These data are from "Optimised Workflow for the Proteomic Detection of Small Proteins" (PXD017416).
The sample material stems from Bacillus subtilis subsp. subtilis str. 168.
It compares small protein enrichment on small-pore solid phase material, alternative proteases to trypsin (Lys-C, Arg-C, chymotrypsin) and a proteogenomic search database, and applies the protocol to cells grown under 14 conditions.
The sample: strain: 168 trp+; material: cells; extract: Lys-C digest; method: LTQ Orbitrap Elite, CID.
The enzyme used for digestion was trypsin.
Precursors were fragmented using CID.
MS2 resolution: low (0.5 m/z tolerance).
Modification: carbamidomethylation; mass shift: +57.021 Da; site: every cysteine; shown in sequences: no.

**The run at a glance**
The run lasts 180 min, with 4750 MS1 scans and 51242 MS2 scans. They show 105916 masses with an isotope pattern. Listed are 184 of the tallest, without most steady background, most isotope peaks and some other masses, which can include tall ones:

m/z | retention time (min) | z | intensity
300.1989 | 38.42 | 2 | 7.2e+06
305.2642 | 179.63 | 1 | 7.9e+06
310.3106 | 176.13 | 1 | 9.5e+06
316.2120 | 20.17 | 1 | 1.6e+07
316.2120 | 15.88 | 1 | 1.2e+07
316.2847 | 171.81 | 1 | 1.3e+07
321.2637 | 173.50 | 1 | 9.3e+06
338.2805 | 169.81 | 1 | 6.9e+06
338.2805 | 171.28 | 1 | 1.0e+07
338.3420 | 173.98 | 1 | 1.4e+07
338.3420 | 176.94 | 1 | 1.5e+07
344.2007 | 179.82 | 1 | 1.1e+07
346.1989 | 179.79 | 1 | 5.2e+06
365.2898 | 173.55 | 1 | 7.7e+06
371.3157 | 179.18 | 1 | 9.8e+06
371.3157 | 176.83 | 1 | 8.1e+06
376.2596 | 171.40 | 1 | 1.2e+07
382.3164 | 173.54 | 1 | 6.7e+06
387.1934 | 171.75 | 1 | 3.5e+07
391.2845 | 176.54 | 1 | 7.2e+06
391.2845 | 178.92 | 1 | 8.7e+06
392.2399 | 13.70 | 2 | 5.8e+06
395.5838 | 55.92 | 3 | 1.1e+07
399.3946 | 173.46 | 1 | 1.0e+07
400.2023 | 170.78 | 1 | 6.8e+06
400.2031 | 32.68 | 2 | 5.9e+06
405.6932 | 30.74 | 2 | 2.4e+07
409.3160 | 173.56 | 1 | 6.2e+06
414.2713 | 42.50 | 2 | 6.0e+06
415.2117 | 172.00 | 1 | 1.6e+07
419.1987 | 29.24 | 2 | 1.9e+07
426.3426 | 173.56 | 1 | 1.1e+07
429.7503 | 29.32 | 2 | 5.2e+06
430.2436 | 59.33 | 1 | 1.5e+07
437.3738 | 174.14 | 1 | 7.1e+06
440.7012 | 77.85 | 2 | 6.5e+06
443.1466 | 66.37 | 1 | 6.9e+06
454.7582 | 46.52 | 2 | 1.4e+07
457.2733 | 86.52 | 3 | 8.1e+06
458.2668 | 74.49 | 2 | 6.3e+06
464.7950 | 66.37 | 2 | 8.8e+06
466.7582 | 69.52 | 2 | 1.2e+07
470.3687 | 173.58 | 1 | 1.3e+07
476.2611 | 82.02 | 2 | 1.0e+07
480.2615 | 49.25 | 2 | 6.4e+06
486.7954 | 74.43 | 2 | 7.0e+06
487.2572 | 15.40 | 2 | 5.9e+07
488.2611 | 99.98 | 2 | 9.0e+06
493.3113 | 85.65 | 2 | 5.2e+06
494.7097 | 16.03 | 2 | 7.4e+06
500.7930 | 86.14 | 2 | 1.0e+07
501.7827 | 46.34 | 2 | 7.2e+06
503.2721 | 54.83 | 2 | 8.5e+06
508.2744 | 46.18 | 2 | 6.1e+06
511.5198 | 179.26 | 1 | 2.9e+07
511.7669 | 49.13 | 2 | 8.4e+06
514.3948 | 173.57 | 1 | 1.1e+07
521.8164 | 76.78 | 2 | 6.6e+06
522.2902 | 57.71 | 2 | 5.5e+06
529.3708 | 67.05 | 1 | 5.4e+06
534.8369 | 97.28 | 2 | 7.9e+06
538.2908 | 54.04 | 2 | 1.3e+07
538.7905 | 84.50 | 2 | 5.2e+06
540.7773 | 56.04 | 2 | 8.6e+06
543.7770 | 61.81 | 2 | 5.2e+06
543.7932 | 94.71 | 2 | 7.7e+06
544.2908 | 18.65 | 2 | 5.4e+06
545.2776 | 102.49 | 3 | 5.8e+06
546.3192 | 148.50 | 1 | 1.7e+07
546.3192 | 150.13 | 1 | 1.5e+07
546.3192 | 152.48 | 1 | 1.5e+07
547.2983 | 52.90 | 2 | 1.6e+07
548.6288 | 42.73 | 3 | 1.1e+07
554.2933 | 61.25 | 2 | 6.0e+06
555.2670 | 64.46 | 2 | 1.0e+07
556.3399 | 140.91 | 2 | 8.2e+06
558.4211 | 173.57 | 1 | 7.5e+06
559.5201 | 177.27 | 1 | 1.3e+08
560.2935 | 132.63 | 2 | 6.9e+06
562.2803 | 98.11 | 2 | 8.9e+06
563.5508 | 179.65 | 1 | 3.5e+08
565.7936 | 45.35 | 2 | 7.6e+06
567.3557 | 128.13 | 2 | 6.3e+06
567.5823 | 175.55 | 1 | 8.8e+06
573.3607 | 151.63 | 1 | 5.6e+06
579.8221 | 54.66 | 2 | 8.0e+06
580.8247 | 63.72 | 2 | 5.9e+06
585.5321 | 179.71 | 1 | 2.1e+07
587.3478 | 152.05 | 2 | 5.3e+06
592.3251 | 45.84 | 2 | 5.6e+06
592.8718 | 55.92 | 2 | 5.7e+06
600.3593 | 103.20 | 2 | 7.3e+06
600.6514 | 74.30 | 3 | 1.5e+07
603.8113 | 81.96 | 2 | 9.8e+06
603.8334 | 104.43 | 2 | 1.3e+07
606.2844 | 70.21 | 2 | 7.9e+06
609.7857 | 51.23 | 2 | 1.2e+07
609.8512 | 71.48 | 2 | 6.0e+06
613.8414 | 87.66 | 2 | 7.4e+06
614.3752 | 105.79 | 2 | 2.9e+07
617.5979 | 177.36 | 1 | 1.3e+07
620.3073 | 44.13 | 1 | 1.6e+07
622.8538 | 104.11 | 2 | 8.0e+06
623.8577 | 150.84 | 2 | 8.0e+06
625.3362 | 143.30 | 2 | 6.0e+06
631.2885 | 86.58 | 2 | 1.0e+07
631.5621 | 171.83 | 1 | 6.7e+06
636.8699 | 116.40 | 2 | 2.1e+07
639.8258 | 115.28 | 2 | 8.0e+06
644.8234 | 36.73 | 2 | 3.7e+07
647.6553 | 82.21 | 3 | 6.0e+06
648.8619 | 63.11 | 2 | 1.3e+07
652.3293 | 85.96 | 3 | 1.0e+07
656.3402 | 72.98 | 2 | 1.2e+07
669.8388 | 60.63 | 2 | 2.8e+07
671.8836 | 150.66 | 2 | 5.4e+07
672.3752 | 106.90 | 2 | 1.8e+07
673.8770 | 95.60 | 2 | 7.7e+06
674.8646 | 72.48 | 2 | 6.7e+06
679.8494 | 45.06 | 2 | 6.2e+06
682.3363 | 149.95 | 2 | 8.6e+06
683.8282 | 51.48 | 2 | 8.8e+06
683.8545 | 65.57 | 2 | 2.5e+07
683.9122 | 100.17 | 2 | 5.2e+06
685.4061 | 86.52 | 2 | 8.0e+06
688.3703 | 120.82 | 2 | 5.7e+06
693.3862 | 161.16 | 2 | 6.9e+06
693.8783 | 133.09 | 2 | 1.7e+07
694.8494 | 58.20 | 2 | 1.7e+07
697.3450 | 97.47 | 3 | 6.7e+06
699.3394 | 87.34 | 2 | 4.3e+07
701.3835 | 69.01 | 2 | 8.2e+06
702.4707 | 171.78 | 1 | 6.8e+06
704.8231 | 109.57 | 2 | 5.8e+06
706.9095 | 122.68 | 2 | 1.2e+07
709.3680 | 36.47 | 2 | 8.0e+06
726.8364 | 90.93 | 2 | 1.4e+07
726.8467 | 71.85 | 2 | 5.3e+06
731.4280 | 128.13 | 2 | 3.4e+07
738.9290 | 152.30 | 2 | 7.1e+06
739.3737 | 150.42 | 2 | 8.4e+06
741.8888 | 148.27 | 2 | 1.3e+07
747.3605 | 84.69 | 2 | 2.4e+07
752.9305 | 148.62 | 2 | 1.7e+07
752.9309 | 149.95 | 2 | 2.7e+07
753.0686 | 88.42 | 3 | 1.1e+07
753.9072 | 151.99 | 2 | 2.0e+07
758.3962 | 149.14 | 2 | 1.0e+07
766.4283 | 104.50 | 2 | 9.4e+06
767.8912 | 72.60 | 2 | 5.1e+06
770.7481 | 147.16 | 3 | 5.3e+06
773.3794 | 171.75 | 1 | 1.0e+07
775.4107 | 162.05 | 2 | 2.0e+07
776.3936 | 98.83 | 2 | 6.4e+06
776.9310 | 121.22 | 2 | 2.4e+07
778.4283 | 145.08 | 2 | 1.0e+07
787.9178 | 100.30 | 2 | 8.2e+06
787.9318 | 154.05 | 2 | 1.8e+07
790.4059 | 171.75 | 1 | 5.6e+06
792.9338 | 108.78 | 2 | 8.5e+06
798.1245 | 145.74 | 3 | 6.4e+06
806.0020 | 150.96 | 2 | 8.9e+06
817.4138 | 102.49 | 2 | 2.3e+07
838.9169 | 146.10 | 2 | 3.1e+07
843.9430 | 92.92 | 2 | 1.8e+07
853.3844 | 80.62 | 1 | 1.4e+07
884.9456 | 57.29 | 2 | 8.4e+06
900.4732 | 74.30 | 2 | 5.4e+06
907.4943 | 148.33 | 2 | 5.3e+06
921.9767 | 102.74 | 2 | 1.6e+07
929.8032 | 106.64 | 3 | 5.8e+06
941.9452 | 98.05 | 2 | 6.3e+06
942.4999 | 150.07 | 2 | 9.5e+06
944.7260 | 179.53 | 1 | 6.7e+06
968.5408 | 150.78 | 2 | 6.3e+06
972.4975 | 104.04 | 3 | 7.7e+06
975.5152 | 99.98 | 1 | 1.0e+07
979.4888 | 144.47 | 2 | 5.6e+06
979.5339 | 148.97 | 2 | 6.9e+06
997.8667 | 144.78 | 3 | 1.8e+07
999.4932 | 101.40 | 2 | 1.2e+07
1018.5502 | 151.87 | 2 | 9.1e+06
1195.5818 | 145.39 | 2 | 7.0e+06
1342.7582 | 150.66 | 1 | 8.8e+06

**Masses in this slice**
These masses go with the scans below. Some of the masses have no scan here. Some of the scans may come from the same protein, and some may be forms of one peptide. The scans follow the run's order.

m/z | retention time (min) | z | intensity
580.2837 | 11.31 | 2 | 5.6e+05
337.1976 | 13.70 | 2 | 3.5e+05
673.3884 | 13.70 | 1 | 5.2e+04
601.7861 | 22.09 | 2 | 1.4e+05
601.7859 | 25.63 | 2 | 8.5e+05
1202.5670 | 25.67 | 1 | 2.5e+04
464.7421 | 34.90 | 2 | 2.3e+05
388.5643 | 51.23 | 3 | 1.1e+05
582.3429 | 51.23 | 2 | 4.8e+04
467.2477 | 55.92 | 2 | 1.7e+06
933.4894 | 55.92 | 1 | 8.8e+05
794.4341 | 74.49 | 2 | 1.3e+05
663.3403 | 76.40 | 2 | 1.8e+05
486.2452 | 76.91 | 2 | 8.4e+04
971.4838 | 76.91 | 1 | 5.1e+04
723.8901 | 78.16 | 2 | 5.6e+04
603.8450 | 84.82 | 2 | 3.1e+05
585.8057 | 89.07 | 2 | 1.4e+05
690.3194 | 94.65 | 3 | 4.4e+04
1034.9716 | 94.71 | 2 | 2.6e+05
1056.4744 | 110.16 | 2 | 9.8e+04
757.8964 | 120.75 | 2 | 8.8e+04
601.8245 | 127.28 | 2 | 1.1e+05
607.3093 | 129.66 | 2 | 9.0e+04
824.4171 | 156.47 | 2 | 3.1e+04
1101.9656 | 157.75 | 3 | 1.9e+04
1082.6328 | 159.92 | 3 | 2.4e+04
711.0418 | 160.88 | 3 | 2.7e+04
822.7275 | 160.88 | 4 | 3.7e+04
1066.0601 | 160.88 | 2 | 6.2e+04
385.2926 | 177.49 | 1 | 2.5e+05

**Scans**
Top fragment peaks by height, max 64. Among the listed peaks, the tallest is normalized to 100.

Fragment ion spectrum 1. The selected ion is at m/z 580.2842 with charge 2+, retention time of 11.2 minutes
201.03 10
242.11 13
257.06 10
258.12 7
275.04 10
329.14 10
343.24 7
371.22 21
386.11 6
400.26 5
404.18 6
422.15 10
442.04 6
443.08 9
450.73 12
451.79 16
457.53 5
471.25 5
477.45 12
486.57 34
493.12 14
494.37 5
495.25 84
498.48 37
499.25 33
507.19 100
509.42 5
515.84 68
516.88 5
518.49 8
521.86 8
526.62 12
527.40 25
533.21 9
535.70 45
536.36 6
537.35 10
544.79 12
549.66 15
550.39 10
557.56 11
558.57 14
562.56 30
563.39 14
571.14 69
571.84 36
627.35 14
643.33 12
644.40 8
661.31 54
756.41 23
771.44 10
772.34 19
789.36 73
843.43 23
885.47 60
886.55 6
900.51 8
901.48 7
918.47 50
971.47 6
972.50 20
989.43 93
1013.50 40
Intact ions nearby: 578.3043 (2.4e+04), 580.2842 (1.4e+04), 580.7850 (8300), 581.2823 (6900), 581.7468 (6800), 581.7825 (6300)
Labelled peaks: {"y3 +QGA": 275.04, "y4 +E": 404.18, "y5 +E": 533.21, "y6 +K": 661.31, "y7 +Q": 789.36, "y8 +E": 918.47, "y9 +A": 989.43, "y9^2": 495.25, "y10^2 +V": 544.79, "b3 +AVA": 242.11, "b4 +E": 371.22, "b6 +QK": 627.35, "b7 +E": 756.41, "b8 +E": 885.47, "b9 +Q": 1013.50, "y3-18": 257.06, "y6-18": 643.33, "y7-17": 772.34, "y8-18": 900.51, "y9-18": 971.47, "a4": 343.24, "a5": 471.25, "precursor-18^2": 571.14, "b8 13C": 886.55}
Possible peptides:
  AVAEQKEEQGA: firm
Protein: Large ribosomal subunit protein uL10 (rplJ, P42923)

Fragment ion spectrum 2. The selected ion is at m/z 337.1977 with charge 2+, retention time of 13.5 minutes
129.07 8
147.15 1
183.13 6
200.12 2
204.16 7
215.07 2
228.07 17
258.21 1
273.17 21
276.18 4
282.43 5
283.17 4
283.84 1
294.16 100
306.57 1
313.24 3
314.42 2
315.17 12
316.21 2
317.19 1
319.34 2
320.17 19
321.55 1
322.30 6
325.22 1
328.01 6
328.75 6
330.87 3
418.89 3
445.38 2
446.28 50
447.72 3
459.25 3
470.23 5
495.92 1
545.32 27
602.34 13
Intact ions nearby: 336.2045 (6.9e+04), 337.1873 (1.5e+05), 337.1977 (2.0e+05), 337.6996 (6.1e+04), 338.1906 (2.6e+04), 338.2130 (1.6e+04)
Labelled peaks: {"y1 +K": 147.15, "y2 +G": 204.16, "y4 +IE": 446.28, "y5 +V": 545.32, "y5^2": 273.17, "y6 +G": 602.34, "b3 +AGV": 228.07, "b5 +IE": 470.23, "y3-18": 315.17, "a4": 313.24}
Possible peptides:
  AGVIEGK: good
Protein: Large ribosomal subunit protein uL10 (rplJ, P42923)

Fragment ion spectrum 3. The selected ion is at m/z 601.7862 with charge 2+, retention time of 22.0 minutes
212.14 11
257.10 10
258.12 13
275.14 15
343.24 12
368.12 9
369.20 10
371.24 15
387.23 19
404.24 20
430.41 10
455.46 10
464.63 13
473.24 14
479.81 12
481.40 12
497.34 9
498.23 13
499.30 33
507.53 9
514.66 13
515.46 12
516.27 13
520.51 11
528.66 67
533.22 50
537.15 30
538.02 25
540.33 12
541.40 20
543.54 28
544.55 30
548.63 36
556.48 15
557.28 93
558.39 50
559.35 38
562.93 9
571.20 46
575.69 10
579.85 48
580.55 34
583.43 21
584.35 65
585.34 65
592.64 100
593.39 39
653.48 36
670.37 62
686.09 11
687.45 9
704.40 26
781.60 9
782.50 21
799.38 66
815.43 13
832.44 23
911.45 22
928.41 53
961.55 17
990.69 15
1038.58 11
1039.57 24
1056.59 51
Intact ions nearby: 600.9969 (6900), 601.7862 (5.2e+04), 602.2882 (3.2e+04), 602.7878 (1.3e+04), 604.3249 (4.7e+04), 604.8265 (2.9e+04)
Relative to scan 1, this peptide measures about 43.00 Da heavier. Shared peaks include scan 1's b4, y3, y4 and y5. Shifted by that mass: that scan's b6 to 670.37, b7 to 799.38, b8 to 928.41, b9 to 1056.59, y6 to 704.40.
Labelled peaks: {"y3 +QGA": 275.14, "y4 +E": 404.24, "y5 +E": 533.22, "y6 +K[+43.0058]": 704.40, "y7 +Q": 832.44, "y8 +E": 961.55, "b4": 371.24, "b5 +Q": 499.30, "b6 +K[+43.0058]": 670.37, "b7 +E": 799.38, "b8 +E": 928.41, "b9 +Q": 1056.59, "y3-18": 257.10, "y3-17": 258.12, "b8-17": 911.45, "b9-18": 1038.58, "b9-17": 1039.57, "a4": 343.24, "y8^2 or b5-18": 481.40, "b10^2 or y10-18^2": 557.28, "precursor-18^2": 592.64}
Possible peptides:
  AVAEQK[+43.0058]EEQGA: good
Protein: Large ribosomal subunit protein uL10 (rplJ, P42923)

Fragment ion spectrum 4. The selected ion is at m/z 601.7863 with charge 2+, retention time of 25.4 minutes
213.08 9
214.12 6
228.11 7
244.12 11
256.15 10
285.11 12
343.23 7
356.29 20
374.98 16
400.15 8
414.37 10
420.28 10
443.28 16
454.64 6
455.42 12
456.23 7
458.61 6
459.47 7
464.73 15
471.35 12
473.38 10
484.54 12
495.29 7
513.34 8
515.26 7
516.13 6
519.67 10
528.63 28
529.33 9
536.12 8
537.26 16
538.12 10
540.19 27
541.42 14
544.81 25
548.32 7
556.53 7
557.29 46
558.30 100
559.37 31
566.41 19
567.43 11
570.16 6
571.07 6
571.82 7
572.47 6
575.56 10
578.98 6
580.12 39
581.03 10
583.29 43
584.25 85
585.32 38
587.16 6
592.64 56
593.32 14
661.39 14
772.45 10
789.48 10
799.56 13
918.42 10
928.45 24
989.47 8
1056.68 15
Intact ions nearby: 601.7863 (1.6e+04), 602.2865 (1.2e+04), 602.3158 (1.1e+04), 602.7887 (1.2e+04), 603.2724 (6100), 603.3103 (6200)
The same precursor as scan 3, but 3 min later. A modification may sit on another residue here, which would move the fragments between the two sites. Shared peaks include scan 3's b7, b8 and b9.
Labelled peaks: {"y6": 661.39, "y7 +Q": 789.48, "y8 +E": 918.42, "y9 +A": 989.47, "y9^2": 495.29, "y10^2 +V": 544.81, "b3 +[+43.0058]-AVA": 285.11, "b4 +E": 414.37, "b7 +QKE": 799.56, "b8 +E": 928.45, "b9 +Q": 1056.68, "b10^2 +G": 557.29, "y5-18": 515.26, "y7-17": 772.45, "precursor-18^2": 592.64}
Possible peptides:
  [+43.0058]-AVAEQKEEQGA: good
Protein: Large ribosomal subunit protein uL10 (rplJ, P42923)

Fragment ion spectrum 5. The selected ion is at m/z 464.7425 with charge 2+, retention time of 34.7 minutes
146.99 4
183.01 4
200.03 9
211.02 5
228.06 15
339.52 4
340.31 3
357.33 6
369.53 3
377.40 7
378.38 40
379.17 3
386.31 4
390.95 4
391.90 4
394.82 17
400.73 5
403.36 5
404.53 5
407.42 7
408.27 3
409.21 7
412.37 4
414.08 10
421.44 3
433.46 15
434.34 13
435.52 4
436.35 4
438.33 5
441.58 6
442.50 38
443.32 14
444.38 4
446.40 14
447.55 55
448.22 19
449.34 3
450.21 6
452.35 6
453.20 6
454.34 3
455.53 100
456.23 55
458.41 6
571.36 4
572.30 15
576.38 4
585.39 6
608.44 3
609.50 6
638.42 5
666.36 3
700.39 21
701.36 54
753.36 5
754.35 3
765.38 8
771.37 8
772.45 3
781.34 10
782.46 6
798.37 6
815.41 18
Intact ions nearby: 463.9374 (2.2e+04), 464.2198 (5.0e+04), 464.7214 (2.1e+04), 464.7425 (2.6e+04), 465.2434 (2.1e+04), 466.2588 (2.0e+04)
Labelled peaks: {"y3 +YVK": 409.21, "y4 +Y": 572.30, "y5 +E": 701.36, "y6 +N": 815.41, "b2 +LN": 228.06, "y6-17": 798.37, "b2-17": 211.02, "b5-17": 666.36, "b6-17": 765.38, "a2": 200.03, "precursor-18^2": 455.53}
Possible peptides:
  LNEYYVK: good
Protein: Uncharacterized protein YvyC (yvyC, P39737)

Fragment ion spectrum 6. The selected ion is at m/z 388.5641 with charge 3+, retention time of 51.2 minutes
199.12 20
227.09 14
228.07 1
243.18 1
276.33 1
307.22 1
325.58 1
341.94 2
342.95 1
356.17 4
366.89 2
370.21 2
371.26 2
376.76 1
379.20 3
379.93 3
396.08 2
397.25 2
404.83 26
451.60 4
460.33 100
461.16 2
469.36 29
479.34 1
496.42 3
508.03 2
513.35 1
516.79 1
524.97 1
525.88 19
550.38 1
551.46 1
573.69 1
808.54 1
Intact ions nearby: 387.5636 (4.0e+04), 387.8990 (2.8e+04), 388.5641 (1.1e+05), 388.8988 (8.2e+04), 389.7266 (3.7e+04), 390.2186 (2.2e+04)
Labelled peaks: {"y4": 496.42, "y7^2 +PSQ": 404.83, "y8^2 +E": 469.36, "y9^2 +L": 525.88, "b2 +LL": 227.09, "y3-18": 379.20, "y8-18^2": 460.33, "a2 or y3^2": 199.12}
Possible peptides:
  LLEPSQVHLK: firm
Protein: Uncharacterized protein YvyC (yvyC, P39737)

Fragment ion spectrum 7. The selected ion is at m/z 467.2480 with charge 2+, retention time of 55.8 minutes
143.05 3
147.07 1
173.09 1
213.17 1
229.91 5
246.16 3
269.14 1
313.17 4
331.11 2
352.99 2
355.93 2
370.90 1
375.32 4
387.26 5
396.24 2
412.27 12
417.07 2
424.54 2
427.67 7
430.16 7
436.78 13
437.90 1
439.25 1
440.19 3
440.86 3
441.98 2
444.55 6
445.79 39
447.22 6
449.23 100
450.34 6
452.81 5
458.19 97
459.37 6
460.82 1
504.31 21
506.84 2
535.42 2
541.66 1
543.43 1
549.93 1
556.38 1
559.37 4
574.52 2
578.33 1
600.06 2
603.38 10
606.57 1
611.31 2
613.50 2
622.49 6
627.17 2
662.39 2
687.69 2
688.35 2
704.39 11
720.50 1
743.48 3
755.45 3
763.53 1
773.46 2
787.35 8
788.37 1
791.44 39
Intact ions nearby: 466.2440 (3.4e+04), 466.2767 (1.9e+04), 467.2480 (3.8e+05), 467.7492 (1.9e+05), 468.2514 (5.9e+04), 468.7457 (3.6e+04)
Labelled peaks: {"y2 +VK": 246.16, "y3 +E": 375.32, "y4 +E": 504.31, "y5 +V": 603.38, "y6 +T": 704.39, "y7 +S": 791.44, "y7^2": 396.24, "b1 +[+43.0058]-V": 143.05, "b4 +STV": 430.16, "b5 +E": 559.37, "b7 +EV": 787.35, "y7-18": 773.46, "b3-18": 313.17, "b4-18": 412.27, "precursor-18^2": 458.19, "b7 13C": 788.37}
Possible peptides:
  [+43.0058]-VSTVEEVK: good
Protein: Large ribosomal subunit protein uL10 (rplJ, P42923)

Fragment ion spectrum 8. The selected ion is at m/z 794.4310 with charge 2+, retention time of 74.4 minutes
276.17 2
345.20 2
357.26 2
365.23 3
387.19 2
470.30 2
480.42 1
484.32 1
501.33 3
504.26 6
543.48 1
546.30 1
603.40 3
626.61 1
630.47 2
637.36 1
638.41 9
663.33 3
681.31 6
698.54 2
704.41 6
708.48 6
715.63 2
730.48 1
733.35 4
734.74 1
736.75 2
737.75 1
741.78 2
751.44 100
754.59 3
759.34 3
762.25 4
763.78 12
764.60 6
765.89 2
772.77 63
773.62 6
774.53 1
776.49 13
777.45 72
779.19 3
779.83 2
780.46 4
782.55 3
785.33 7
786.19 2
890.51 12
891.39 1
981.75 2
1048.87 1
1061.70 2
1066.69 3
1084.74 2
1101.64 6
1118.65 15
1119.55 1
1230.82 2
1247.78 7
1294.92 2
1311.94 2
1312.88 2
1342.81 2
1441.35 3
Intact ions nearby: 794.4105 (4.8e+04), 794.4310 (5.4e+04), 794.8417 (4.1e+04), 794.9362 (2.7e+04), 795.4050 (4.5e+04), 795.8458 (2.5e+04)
Compared with scan 7, this peptide measures about 654.37 Da heavier. The peaks in common include that scan's y4, y5 and y6. Shifted by that mass: that scan's b4 to 1084.74 (b11 here).
Labelled peaks: {"y4": 504.26, "y5 +V": 603.40, "y6 +T": 704.41, "y8 +VS": 890.51, "y9 +K[+43.0058]": 1061.70, "y10 +G": 1118.65, "y11 +E": 1247.78, "b5": 470.30, "b7 +GK[+43.0058]": 698.54, "b11": 1084.74, "y3-18": 357.26, "y10-17": 1101.64, "b7-17": 681.31, "b8-17": 780.46, "b11-18": 1066.69, "y8 13C": 891.39, "y10 13C": 1119.55}
Possible peptides:
  AGVIEGK[+43.0058]VSTVEEVK: good
Protein: Large ribosomal subunit protein uL10 (rplJ, P42923)

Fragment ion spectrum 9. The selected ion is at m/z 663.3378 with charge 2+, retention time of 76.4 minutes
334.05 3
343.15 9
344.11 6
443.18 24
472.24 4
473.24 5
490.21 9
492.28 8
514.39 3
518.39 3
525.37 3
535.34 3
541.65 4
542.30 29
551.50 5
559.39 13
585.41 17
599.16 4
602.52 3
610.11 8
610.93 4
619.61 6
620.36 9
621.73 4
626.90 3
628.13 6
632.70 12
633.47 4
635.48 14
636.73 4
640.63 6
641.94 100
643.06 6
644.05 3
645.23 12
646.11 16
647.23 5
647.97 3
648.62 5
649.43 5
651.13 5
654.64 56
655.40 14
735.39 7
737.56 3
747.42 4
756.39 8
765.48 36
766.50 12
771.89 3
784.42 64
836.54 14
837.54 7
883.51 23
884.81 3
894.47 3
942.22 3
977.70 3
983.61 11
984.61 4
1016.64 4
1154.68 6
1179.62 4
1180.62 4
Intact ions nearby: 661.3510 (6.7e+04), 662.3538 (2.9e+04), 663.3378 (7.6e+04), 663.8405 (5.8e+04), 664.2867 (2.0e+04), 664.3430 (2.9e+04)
Labelled peaks: {"y5": 559.39, "y7 +PQ": 784.42, "y8 +V": 883.51, "y11 +GDV": 1154.68, "b4": 443.18, "b5 +V": 542.30, "b11": 1179.62, "b5-17": 525.37, "precursor-18^2": 654.64, "b11 13C": 1180.62}
Possible peptides:
  [+43.0058]-QGDVVPQPLDSK: good
Protein: NAD-dependent malic enzyme 1 (mleA, P54572)

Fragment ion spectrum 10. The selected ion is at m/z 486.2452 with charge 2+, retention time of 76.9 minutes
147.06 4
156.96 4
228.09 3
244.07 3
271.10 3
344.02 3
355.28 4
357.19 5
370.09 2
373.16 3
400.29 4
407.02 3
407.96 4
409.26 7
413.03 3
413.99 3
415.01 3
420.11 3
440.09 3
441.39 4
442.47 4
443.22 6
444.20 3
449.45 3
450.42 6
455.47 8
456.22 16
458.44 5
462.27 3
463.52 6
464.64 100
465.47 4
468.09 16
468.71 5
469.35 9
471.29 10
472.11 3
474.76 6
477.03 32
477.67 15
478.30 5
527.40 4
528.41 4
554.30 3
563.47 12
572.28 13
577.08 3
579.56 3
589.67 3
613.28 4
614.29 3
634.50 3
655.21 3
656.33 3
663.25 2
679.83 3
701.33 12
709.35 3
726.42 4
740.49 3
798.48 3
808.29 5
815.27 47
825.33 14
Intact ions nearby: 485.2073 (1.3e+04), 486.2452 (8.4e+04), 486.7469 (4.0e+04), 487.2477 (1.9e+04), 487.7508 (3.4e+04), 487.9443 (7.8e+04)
Compared with scan 5, this peptide measures about 43.01 Da heavier. The peaks in common include scan 5's y3, y4, y5 and y6. Moved by the same mass: that scan's b2 to 271.10.
Labelled peaks: {"y1 +K": 147.06, "y3 +YV": 409.26, "y4 +Y": 572.28, "y5 +E": 701.33, "y6 +N": 815.27, "b2 +[+43.0058]-LN": 271.10, "b5 +EYY": 726.42, "b6 +V": 825.33, "b5-17": 709.35, "b6-17": 808.29, "precursor-18^2": 477.03}
Possible peptides:
  [+43.0058]-LNEYYVK: good
Protein: Uncharacterized protein YvyC (yvyC, P39737)

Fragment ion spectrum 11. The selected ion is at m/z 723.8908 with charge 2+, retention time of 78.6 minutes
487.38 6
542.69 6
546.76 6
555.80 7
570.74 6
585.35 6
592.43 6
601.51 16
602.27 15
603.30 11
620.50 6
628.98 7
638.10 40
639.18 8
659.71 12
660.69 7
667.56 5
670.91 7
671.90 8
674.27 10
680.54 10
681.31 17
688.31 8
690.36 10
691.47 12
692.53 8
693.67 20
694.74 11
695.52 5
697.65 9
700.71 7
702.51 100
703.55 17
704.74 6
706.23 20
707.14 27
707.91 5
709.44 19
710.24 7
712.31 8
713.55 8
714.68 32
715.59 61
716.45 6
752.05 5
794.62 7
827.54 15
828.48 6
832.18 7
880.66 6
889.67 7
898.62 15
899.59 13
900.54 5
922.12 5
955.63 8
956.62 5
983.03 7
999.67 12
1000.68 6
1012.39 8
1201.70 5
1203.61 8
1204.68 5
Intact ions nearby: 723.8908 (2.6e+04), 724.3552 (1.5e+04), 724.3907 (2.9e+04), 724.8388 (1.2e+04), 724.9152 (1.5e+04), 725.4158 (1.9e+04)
Labelled peaks: {"y4": 487.38, "y5 +N": 601.51, "y7 +LL": 827.54, "y8 +A": 898.62, "y9 +T": 999.67, "y11^2 +FQ": 638.10, "b10": 1203.61, "y8-18": 880.66, "a5": 592.43, "y9 13C": 1000.68, "b10 13C": 1204.68}
Possible peptides:
  [+43.0058]-EFQTALLNRSPK: fair
Protein: HTH-type transcriptional regulator CysL (cysL, P39647), if the peptide is right

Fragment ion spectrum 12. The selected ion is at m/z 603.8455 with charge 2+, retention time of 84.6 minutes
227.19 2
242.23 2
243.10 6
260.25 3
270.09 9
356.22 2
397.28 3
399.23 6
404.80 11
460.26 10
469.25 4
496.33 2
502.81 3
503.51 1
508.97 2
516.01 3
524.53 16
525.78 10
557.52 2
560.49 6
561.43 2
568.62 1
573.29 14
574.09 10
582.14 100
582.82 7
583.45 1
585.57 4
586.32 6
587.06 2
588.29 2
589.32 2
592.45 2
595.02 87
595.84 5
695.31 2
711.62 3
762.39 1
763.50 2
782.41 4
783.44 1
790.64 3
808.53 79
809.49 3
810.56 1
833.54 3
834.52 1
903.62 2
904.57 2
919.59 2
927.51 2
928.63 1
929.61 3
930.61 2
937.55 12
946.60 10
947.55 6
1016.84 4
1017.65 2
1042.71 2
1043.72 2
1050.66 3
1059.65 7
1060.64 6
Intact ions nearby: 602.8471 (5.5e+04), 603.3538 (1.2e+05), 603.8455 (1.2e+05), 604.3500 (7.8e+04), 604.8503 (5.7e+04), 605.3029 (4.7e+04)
Relative to scan 6, the neutral mass is about 43.01 Da heavier. The peaks in common include scan 6's y7^2 and y8^2. Moved by the same mass: that scan's b2 to 270.09.
Labelled peaks: {"y2 +LK": 260.25, "y3 +H": 397.28, "y6^2 +SQV": 356.22, "y7 +P": 808.53, "y7^2": 404.80, "y8 +E": 937.55, "y8^2": 469.25, "y9 +L": 1050.66, "b2 +[+43.0058]-LL": 270.09, "b3 +E": 399.23, "b8": 947.55, "b9 +L": 1060.64, "y8-18^2": 460.26, "b8-18": 929.61, "precursor-18^2": 595.02, "y7 13C": 809.49, "b8-18 13C": 930.61}
Possible peptides:
  [+43.0058]-LLEPSQVHLK: good
Protein: Uncharacterized protein YvyC (yvyC, P39737)

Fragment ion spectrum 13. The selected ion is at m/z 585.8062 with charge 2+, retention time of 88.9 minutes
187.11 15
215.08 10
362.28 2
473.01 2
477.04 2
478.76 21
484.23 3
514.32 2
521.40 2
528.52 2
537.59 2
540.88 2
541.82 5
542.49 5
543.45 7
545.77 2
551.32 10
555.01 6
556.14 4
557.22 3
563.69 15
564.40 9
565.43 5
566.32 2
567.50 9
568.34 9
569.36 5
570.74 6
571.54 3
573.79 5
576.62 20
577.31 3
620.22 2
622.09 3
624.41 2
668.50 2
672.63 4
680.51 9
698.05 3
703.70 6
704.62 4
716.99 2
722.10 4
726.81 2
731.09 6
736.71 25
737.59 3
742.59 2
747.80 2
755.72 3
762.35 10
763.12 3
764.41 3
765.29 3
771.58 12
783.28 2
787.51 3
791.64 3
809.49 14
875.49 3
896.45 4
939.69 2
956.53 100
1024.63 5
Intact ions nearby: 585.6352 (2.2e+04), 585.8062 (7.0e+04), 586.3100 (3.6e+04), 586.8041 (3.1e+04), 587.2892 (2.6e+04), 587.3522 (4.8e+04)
Labelled peaks: {"y4": 551.32, "y5 +E": 680.51, "y6 +E": 809.49, "y7 +F": 956.53, "y7^2": 478.76, "b2 +TI": 215.08, "b3 +F": 362.28, "b5 +EE": 620.22, "b6 +Y": 783.28, "b7 +L": 896.45, "b8 +Q": 1024.63, "a2": 187.11, "precursor-18^2": 576.62}
Possible peptides:
  TIFEEYLQK: firm
Protein: Uncharacterized protein YccF (yccF, O34478)

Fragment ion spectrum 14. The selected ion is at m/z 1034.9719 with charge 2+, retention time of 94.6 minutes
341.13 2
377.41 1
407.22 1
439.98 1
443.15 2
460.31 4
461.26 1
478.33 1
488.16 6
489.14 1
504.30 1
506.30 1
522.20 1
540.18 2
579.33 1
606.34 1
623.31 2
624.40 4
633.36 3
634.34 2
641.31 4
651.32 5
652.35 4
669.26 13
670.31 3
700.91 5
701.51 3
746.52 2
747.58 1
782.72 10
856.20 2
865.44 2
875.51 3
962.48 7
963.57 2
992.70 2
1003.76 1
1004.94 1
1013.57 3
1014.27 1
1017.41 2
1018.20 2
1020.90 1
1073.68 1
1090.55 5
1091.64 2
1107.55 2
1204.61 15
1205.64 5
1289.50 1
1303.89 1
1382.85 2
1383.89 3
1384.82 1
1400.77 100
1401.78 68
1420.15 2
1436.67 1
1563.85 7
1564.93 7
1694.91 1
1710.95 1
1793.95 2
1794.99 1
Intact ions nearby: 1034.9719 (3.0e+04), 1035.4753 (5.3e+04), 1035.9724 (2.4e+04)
Labelled peaks: {"y4": 504.30, "y5 +E": 633.36, "y6 +I": 746.52, "y7 +E": 875.51, "y10 +NQS": 1204.61, "y12 +PV": 1400.77, "y12^2": 700.91, "y13 +Y": 1563.85, "y13^2": 782.72, "b5": 669.26, "b7 +PV": 865.44, "b9 +NQ": 1107.55, "b12 +SEI": 1436.67, "y12-18": 1382.85, "b3-18": 341.13, "b4-18": 488.16, "b5-18": 651.32, "a5": 641.31, "b5 13C": 670.31, "y6 13C": 747.58, "y10 13C": 1205.64, "y12 13C": 1401.78, "y13 13C": 1564.93}
Possible peptides:
  ENDFYPVNQSEIEEVEK: firm
Protein: Immunity protein YxxD (yxxD, P40737)

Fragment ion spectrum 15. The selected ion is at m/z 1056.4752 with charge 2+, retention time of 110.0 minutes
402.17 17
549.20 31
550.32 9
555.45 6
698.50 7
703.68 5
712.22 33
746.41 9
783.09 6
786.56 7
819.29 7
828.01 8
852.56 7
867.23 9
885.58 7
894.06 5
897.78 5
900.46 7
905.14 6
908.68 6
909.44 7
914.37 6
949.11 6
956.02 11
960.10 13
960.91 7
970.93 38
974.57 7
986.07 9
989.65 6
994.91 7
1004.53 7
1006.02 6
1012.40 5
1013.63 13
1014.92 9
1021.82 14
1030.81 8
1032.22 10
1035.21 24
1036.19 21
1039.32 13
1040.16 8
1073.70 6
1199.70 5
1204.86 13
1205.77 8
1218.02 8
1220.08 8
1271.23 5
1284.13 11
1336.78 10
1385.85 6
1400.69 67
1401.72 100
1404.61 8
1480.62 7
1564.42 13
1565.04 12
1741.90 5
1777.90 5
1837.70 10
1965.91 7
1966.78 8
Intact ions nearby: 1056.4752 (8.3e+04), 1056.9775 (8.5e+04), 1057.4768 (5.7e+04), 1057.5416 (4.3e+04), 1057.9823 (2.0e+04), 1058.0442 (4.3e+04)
Labelled peaks: {"y6": 746.41, "y12": 1400.69, "y16^2": 970.93, "b3 +[+43.0058]-END": 402.17, "b4 +F": 549.20, "b5 +Y": 712.22, "b16": 1965.91, "b8-18": 1004.53, "b4 13C": 550.32, "b16 13C": 1966.78}
Possible peptides:
  [+43.0058]-ENDFYPVNQSEIEEVEK: tentative
Protein: Immunity protein YxxD (yxxD, P40737), if the peptide is right

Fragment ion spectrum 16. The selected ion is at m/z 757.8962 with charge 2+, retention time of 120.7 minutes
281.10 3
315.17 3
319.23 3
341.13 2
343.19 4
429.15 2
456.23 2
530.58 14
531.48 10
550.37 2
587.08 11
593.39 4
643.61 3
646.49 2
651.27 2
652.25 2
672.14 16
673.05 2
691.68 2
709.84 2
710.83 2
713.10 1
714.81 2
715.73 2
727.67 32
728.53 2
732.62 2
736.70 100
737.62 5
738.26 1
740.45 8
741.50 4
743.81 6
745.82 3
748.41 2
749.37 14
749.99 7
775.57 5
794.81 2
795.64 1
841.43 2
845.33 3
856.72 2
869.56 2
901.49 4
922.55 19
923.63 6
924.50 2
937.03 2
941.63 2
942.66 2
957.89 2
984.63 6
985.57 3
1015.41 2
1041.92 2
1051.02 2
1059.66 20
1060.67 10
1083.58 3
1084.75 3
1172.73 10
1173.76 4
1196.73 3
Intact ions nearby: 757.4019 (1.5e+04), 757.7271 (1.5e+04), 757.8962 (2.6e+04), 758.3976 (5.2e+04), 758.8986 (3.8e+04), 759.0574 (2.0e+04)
Labelled peaks: {"y3 +TAK": 319.23, "y5 +VI": 531.48, "y6 +D": 646.49, "y7 +E": 775.57, "y8 +F": 922.55, "y9 +H": 1059.66, "y9^2": 530.58, "y10 +I": 1172.73, "y10^2": 587.08, "y11^2 +I": 643.61, "y12^2 +G": 672.14, "b3 +[+43.0058]-EGI": 343.19, "b5 +IH": 593.39, "b6 +F": 740.45, "b8 +ED": 984.63, "b9 +V": 1083.58, "b10 +I": 1196.73, "a3": 315.17, "b6 13C": 741.50, "y8 13C": 923.63, "b8 13C": 985.57, "y9 13C": 1060.67, "y10 13C": 1173.76}
Possible peptides:
  [+43.0058]-EGIIHFEDVITAK: good
Protein: Uncharacterized protein YccF (yccF, O34478)

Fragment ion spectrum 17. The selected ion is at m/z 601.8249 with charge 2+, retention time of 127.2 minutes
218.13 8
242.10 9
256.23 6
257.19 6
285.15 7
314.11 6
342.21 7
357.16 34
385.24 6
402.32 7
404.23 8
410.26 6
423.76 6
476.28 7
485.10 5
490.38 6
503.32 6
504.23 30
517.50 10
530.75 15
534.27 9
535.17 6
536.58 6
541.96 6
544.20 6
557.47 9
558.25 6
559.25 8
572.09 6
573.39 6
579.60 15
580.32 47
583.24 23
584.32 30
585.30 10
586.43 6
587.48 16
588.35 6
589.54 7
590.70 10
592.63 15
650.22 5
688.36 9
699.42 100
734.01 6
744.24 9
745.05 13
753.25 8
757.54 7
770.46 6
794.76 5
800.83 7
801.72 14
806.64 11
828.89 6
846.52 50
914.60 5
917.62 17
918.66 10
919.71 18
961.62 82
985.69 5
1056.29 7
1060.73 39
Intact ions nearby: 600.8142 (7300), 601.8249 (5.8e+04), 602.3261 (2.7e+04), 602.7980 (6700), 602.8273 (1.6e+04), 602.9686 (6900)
Labelled peaks: {"y2 +AK": 218.13, "y4 +LA": 402.32, "y7 +PAE": 699.42, "y8 +F": 846.52, "y8^2": 423.76, "y9 +D": 961.62, "y10 +V": 1060.73, "y10^2": 530.75, "b2 +[+43.0058]-VV": 242.10, "b3 +D": 357.16, "b4 +F": 504.23, "b8": 914.60, "b9 +A": 985.69, "y4-17": 385.24, "b5-18": 583.24, "a4": 476.28, "a5": 573.39, "precursor-18^2": 592.63}
Possible peptides:
  [+43.0058]-VVDFPAELAAK: good
Protein: Uncharacterized protein YccF (yccF, O34478)

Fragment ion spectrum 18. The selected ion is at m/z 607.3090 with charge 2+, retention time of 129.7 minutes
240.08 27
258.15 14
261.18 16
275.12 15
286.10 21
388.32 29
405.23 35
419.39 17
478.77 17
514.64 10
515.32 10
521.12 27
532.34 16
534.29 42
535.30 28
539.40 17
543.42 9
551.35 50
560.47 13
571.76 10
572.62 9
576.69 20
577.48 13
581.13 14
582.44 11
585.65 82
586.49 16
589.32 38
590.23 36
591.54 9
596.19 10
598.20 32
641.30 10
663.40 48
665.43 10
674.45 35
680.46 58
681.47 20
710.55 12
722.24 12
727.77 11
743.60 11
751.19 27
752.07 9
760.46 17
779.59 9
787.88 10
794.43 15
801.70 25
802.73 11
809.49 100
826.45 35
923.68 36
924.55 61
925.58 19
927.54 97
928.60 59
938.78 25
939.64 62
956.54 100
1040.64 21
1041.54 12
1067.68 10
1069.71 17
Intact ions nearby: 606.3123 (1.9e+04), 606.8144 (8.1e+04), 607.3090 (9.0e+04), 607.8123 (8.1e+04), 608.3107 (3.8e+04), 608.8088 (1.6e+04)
Compared with scan 13, this peptide measures about 43.01 Da heavier. Shared peaks include scan 13's y4, y5, y6, y7 and y7^2. Shifted by that mass: that scan's b2 to 258.15, b5 to 663.40, b6 to 826.45, b7 to 939.64, b8 to 1067.68.
Labelled peaks: {"y2 +QK": 275.12, "y3 +L": 388.32, "y4 +Y": 551.35, "y5 +E": 680.46, "y6 +E": 809.49, "y7 +F": 956.54, "y7^2": 478.77, "y8 +I": 1069.71, "b2 +[+43.0058]-TI": 258.15, "b4 +FE": 534.29, "b5 +E": 663.40, "b6 +Y": 826.45, "b7 +L": 939.64, "b8 +Q": 1067.68, "b3 or y6^2": 405.23, "precursor-18^2": 598.20, "y5 13C": 681.47}
Possible peptides:
  [+43.0058]-TIFEEYLQK: good
Protein: Uncharacterized protein YccF (yccF, O34478)

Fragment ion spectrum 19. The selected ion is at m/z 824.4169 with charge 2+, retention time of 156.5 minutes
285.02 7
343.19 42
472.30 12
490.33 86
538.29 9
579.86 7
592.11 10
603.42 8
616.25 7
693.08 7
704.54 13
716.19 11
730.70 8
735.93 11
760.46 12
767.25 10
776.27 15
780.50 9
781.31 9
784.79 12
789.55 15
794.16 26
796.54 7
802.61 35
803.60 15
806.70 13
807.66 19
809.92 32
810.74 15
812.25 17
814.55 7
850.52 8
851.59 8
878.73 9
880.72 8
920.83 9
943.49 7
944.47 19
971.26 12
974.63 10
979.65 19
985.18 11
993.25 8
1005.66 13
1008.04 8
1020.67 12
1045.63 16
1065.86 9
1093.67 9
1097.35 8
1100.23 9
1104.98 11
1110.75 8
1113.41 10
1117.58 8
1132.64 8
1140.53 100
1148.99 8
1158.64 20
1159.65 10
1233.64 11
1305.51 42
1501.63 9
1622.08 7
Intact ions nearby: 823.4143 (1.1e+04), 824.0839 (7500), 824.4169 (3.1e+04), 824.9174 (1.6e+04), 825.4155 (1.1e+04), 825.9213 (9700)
Labelled peaks: {"y3 +PVK": 343.19, "y4 +F": 490.33, "y5 +I": 603.42, "y6 +T": 704.54, "y7 +F": 851.59, "y8 +Q": 979.65, "y9 +M": 1110.75, "b4": 538.29, "b7 +MQF": 944.47, "b8 +T": 1045.63, "b9 +I": 1158.64, "b10 +F": 1305.51, "y4-18": 472.30, "y9-17": 1093.67, "b9-18": 1140.53, "b9 13C": 1159.65}
Possible peptides:
  [+43.0058]-AEFFMQFTIFPVK: good
Protein: Uncharacterized protein YccF (yccF, O34478)

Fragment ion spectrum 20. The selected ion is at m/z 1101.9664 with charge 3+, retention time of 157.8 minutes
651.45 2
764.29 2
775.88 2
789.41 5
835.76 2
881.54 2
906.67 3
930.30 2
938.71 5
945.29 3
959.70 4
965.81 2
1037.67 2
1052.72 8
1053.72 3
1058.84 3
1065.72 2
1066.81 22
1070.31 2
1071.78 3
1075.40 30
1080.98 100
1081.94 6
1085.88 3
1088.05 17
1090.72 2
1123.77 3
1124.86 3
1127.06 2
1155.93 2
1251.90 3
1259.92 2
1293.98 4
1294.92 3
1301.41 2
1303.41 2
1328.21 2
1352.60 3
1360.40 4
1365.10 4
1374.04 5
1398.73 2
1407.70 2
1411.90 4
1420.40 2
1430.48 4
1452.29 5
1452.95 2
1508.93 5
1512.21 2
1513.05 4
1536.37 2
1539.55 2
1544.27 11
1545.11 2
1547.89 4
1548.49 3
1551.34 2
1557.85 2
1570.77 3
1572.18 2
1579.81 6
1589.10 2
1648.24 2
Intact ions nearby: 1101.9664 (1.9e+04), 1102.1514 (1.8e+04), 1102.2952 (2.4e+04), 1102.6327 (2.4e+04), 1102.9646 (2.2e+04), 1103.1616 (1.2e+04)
Labelled peaks: {"y10": 1052.72, "y11 +A": 1123.77, "y12 +Q": 1251.90, "y13 +L": 1365.10, "b21^2": 1127.06, "b29^2": 1544.27, "b30^2 +A": 1579.81, "y10 13C": 1053.72}
Possible peptides:
  [+43.0058]-ALAELPSREGLLSM[+15.9949]LLSVLQAPVRNLALAAK: speculative
Protein: Large ribosomal subunit protein uL10 (rplJ, P42923), if the peptide is right

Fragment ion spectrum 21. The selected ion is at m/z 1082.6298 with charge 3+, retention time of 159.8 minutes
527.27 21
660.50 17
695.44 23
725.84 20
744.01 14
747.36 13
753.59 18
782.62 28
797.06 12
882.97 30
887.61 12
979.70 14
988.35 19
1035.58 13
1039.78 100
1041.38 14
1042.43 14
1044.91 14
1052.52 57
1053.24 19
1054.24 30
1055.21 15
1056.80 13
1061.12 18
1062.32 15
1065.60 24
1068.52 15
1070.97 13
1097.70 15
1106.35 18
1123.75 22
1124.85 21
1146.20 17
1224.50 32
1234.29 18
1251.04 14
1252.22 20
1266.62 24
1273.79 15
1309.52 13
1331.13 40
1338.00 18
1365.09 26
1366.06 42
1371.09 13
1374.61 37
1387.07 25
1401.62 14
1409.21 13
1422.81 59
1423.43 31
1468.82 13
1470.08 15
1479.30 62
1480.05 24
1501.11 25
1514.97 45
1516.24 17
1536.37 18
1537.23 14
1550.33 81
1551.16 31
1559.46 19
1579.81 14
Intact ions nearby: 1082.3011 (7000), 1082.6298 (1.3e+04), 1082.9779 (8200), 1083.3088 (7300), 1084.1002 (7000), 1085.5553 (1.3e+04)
Labelled peaks: {"y10": 1052.52, "y11 +A": 1123.75, "y13 +LQ[+0.9840]": 1366.06, "y26^2": 1374.61, "b14": 1468.82, "b21^2": 1097.70, "b22^2 +P": 1146.20, "b25^2 +VRN": 1331.13, "b27^2 +LA": 1422.81, "b28^2 +L": 1479.30, "b29^2 +A": 1514.97, "b30^2 +A": 1550.33, "y10-17": 1035.58, "b15-18^2": 782.62, "b20-18^2 or y30-18^3": 1053.24, "b24^2 or y24-18^2": 1273.79}
Possible peptides:
  ALAELPSREGLLSMLLSVLQ[+0.9840]APVRNLALAAK: fair
Protein: Large ribosomal subunit protein uL10 (rplJ, P42923), if the peptide is right

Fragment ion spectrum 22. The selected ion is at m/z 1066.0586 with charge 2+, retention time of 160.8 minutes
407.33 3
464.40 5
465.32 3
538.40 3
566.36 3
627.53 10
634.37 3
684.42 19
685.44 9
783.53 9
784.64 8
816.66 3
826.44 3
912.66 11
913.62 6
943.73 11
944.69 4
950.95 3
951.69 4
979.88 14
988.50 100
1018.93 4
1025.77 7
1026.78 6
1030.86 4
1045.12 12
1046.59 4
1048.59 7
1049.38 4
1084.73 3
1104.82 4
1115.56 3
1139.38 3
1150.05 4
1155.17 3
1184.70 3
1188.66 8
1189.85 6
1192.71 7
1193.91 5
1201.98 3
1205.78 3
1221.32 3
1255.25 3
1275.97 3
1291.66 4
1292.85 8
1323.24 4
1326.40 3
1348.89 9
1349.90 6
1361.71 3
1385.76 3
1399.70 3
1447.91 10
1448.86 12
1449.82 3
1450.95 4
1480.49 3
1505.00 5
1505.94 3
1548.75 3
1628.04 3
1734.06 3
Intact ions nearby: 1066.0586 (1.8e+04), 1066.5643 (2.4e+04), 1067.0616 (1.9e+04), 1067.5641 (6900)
Labelled peaks: {"y3 +FIK": 407.33, "y4 +G": 464.40, "y5 +Y": 627.53, "y6 +G": 684.42, "y7 +V": 783.53, "y8 +E": 912.66, "y9 +L": 1025.77, "y17^2": 988.50, "b8": 943.73, "b11 +YLE": 1348.89, "b12 +V": 1447.91, "b13 +G": 1505.00, "y6 13C": 685.44, "y8 13C": 913.62, "b8 13C": 944.69, "y9 13C": 1026.78, "b11 13C": 1349.90, "b13 13C": 1505.94}
Possible peptides:
  [+43.0058]-LPSELVNFYLEVGYGFIK: good
Protein: Immunity protein YxxD (yxxD, P40737)

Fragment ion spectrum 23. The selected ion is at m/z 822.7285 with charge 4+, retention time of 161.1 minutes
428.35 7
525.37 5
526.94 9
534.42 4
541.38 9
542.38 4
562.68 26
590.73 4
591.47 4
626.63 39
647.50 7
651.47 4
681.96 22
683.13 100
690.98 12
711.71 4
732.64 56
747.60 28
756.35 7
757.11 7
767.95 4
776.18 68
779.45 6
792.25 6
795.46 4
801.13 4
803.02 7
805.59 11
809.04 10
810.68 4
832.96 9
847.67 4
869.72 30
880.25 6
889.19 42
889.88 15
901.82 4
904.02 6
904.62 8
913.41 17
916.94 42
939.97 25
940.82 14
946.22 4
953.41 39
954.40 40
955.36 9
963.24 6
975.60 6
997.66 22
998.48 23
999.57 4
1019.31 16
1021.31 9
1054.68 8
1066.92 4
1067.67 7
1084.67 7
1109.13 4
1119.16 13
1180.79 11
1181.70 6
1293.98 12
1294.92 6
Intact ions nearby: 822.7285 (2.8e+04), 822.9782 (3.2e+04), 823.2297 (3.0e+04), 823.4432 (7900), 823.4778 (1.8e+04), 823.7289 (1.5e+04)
Labelled peaks: {"y10^2": 526.94, "y11^2 +A": 562.68, "y12^2 +Q": 626.63, "y13^2 +L": 683.13, "y14^2 +V": 732.64, "y15^2 +S": 776.18, "y16^2 +L": 832.96, "y17^2 +L": 889.19, "y19^2 +SM": 998.48, "y20^2 +L": 1054.68, "y26^3": 916.94, "y29^3 +AEL": 1021.31, "b4": 428.35, "b5 +L": 541.38, "b10": 1067.67, "b10^2": 534.42, "b11 +L": 1180.79, "b12^2 +L": 647.50, "b13^2 +S": 690.98, "b16^2 +MLL": 869.72, "b17^2 +S": 913.41, "b19^2 +VL": 1019.31, "y27^3 or y18^2": 954.40, "b11 13C": 1181.70}
Possible peptides:
  [+43.0058]-ALAELPSREGLLSMLLSVLQAPVRNLALAAK: fair
Protein: Large ribosomal subunit protein uL10 (rplJ, P42923), if the peptide is right

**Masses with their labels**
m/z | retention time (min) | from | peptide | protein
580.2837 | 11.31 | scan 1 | AVAEQKEEQGA | rplJ
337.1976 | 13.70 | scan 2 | AGVIEGK | rplJ
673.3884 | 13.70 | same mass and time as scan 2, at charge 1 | AGVIEGK | rplJ
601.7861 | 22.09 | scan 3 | AVAEQK[+43.0058]EEQGA | rplJ
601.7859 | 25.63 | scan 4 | [+43.0058]-AVAEQKEEQGA | rplJ
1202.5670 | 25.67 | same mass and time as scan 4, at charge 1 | [+43.0058]-AVAEQKEEQGA | rplJ
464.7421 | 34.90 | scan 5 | LNEYYVK | yvyC
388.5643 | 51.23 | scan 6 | LLEPSQVHLK | yvyC
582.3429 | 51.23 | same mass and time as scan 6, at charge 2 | LLEPSQVHLK | yvyC
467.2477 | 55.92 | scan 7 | [+43.0058]-VSTVEEVK | rplJ
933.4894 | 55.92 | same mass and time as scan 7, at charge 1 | [+43.0058]-VSTVEEVK | rplJ
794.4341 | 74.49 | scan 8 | AGVIEGK[+43.0058]VSTVEEVK | rplJ
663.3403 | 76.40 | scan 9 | [+43.0058]-QGDVVPQPLDSK | mleA
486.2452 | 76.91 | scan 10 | [+43.0058]-LNEYYVK | yvyC
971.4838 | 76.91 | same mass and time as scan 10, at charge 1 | [+43.0058]-LNEYYVK | yvyC
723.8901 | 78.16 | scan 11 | [+43.0058]-EFQTALLNRSPK (uncertain) | cysL, if the peptide is right
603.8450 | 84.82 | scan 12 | [+43.0058]-LLEPSQVHLK | yvyC
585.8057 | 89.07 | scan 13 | TIFEEYLQK | yccF
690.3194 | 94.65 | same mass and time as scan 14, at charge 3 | ENDFYPVNQSEIEEVEK | yxxD
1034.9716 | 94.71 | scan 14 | ENDFYPVNQSEIEEVEK | yxxD
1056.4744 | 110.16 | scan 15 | [+43.0058]-ENDFYPVNQSEIEEVEK (only a guess) | yxxD, if the peptide is right
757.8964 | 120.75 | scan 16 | [+43.0058]-EGIIHFEDVITAK | yccF
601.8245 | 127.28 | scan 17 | [+43.0058]-VVDFPAELAAK | yccF
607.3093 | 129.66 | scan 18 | [+43.0058]-TIFEEYLQK | yccF
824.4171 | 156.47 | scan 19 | [+43.0058]-AEFFMQFTIFPVK | yccF
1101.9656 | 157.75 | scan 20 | [+43.0058]-ALAELPSREGLLSM[+15.9949]LLSVLQAPVRNLALAAK (only a guess) | rplJ, if the peptide is right
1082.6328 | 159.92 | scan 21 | ALAELPSREGLLSMLLSVLQ[+0.9840]APVRNLALAAK (uncertain) | rplJ, if the peptide is right
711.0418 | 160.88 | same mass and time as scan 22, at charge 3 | [+43.0058]-LPSELVNFYLEVGYGFIK | yxxD
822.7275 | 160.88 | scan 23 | [+43.0058]-ALAELPSREGLLSMLLSVLQAPVRNLALAAK (uncertain) | rplJ, if the peptide is right
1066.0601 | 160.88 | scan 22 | [+43.0058]-LPSELVNFYLEVGYGFIK | yxxD
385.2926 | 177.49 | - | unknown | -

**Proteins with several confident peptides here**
- Scans 1, 2, 3, 4, 7 and 8: 4 peptides of Large ribosomal subunit protein uL10 (rplJ, P42923). These scans cover residues 110-124 and 156-166 of its 166 residues. Scans 20, 21 and 23 may belong here too.
- Scans 5, 6, 10 and 12: 2 peptides of Uncharacterized protein YvyC (yvyC, P39737). These scans cover residues 50-59 and 66-72 of its 109 residues.
- Scans 13, 16, 17, 18 and 19: 4 peptides of Uncharacterized protein YccF (yccF, O34478). These scans cover residues 26-36, 97-105, 137-149 and 180-192 of its 358 residues.
- Scans 14 and 22: 2 peptides of Immunity protein YxxD (yxxD, P40737). These scans cover residues 11-27 and 33-50 of its 147 residues. Scan 15 may belong here too.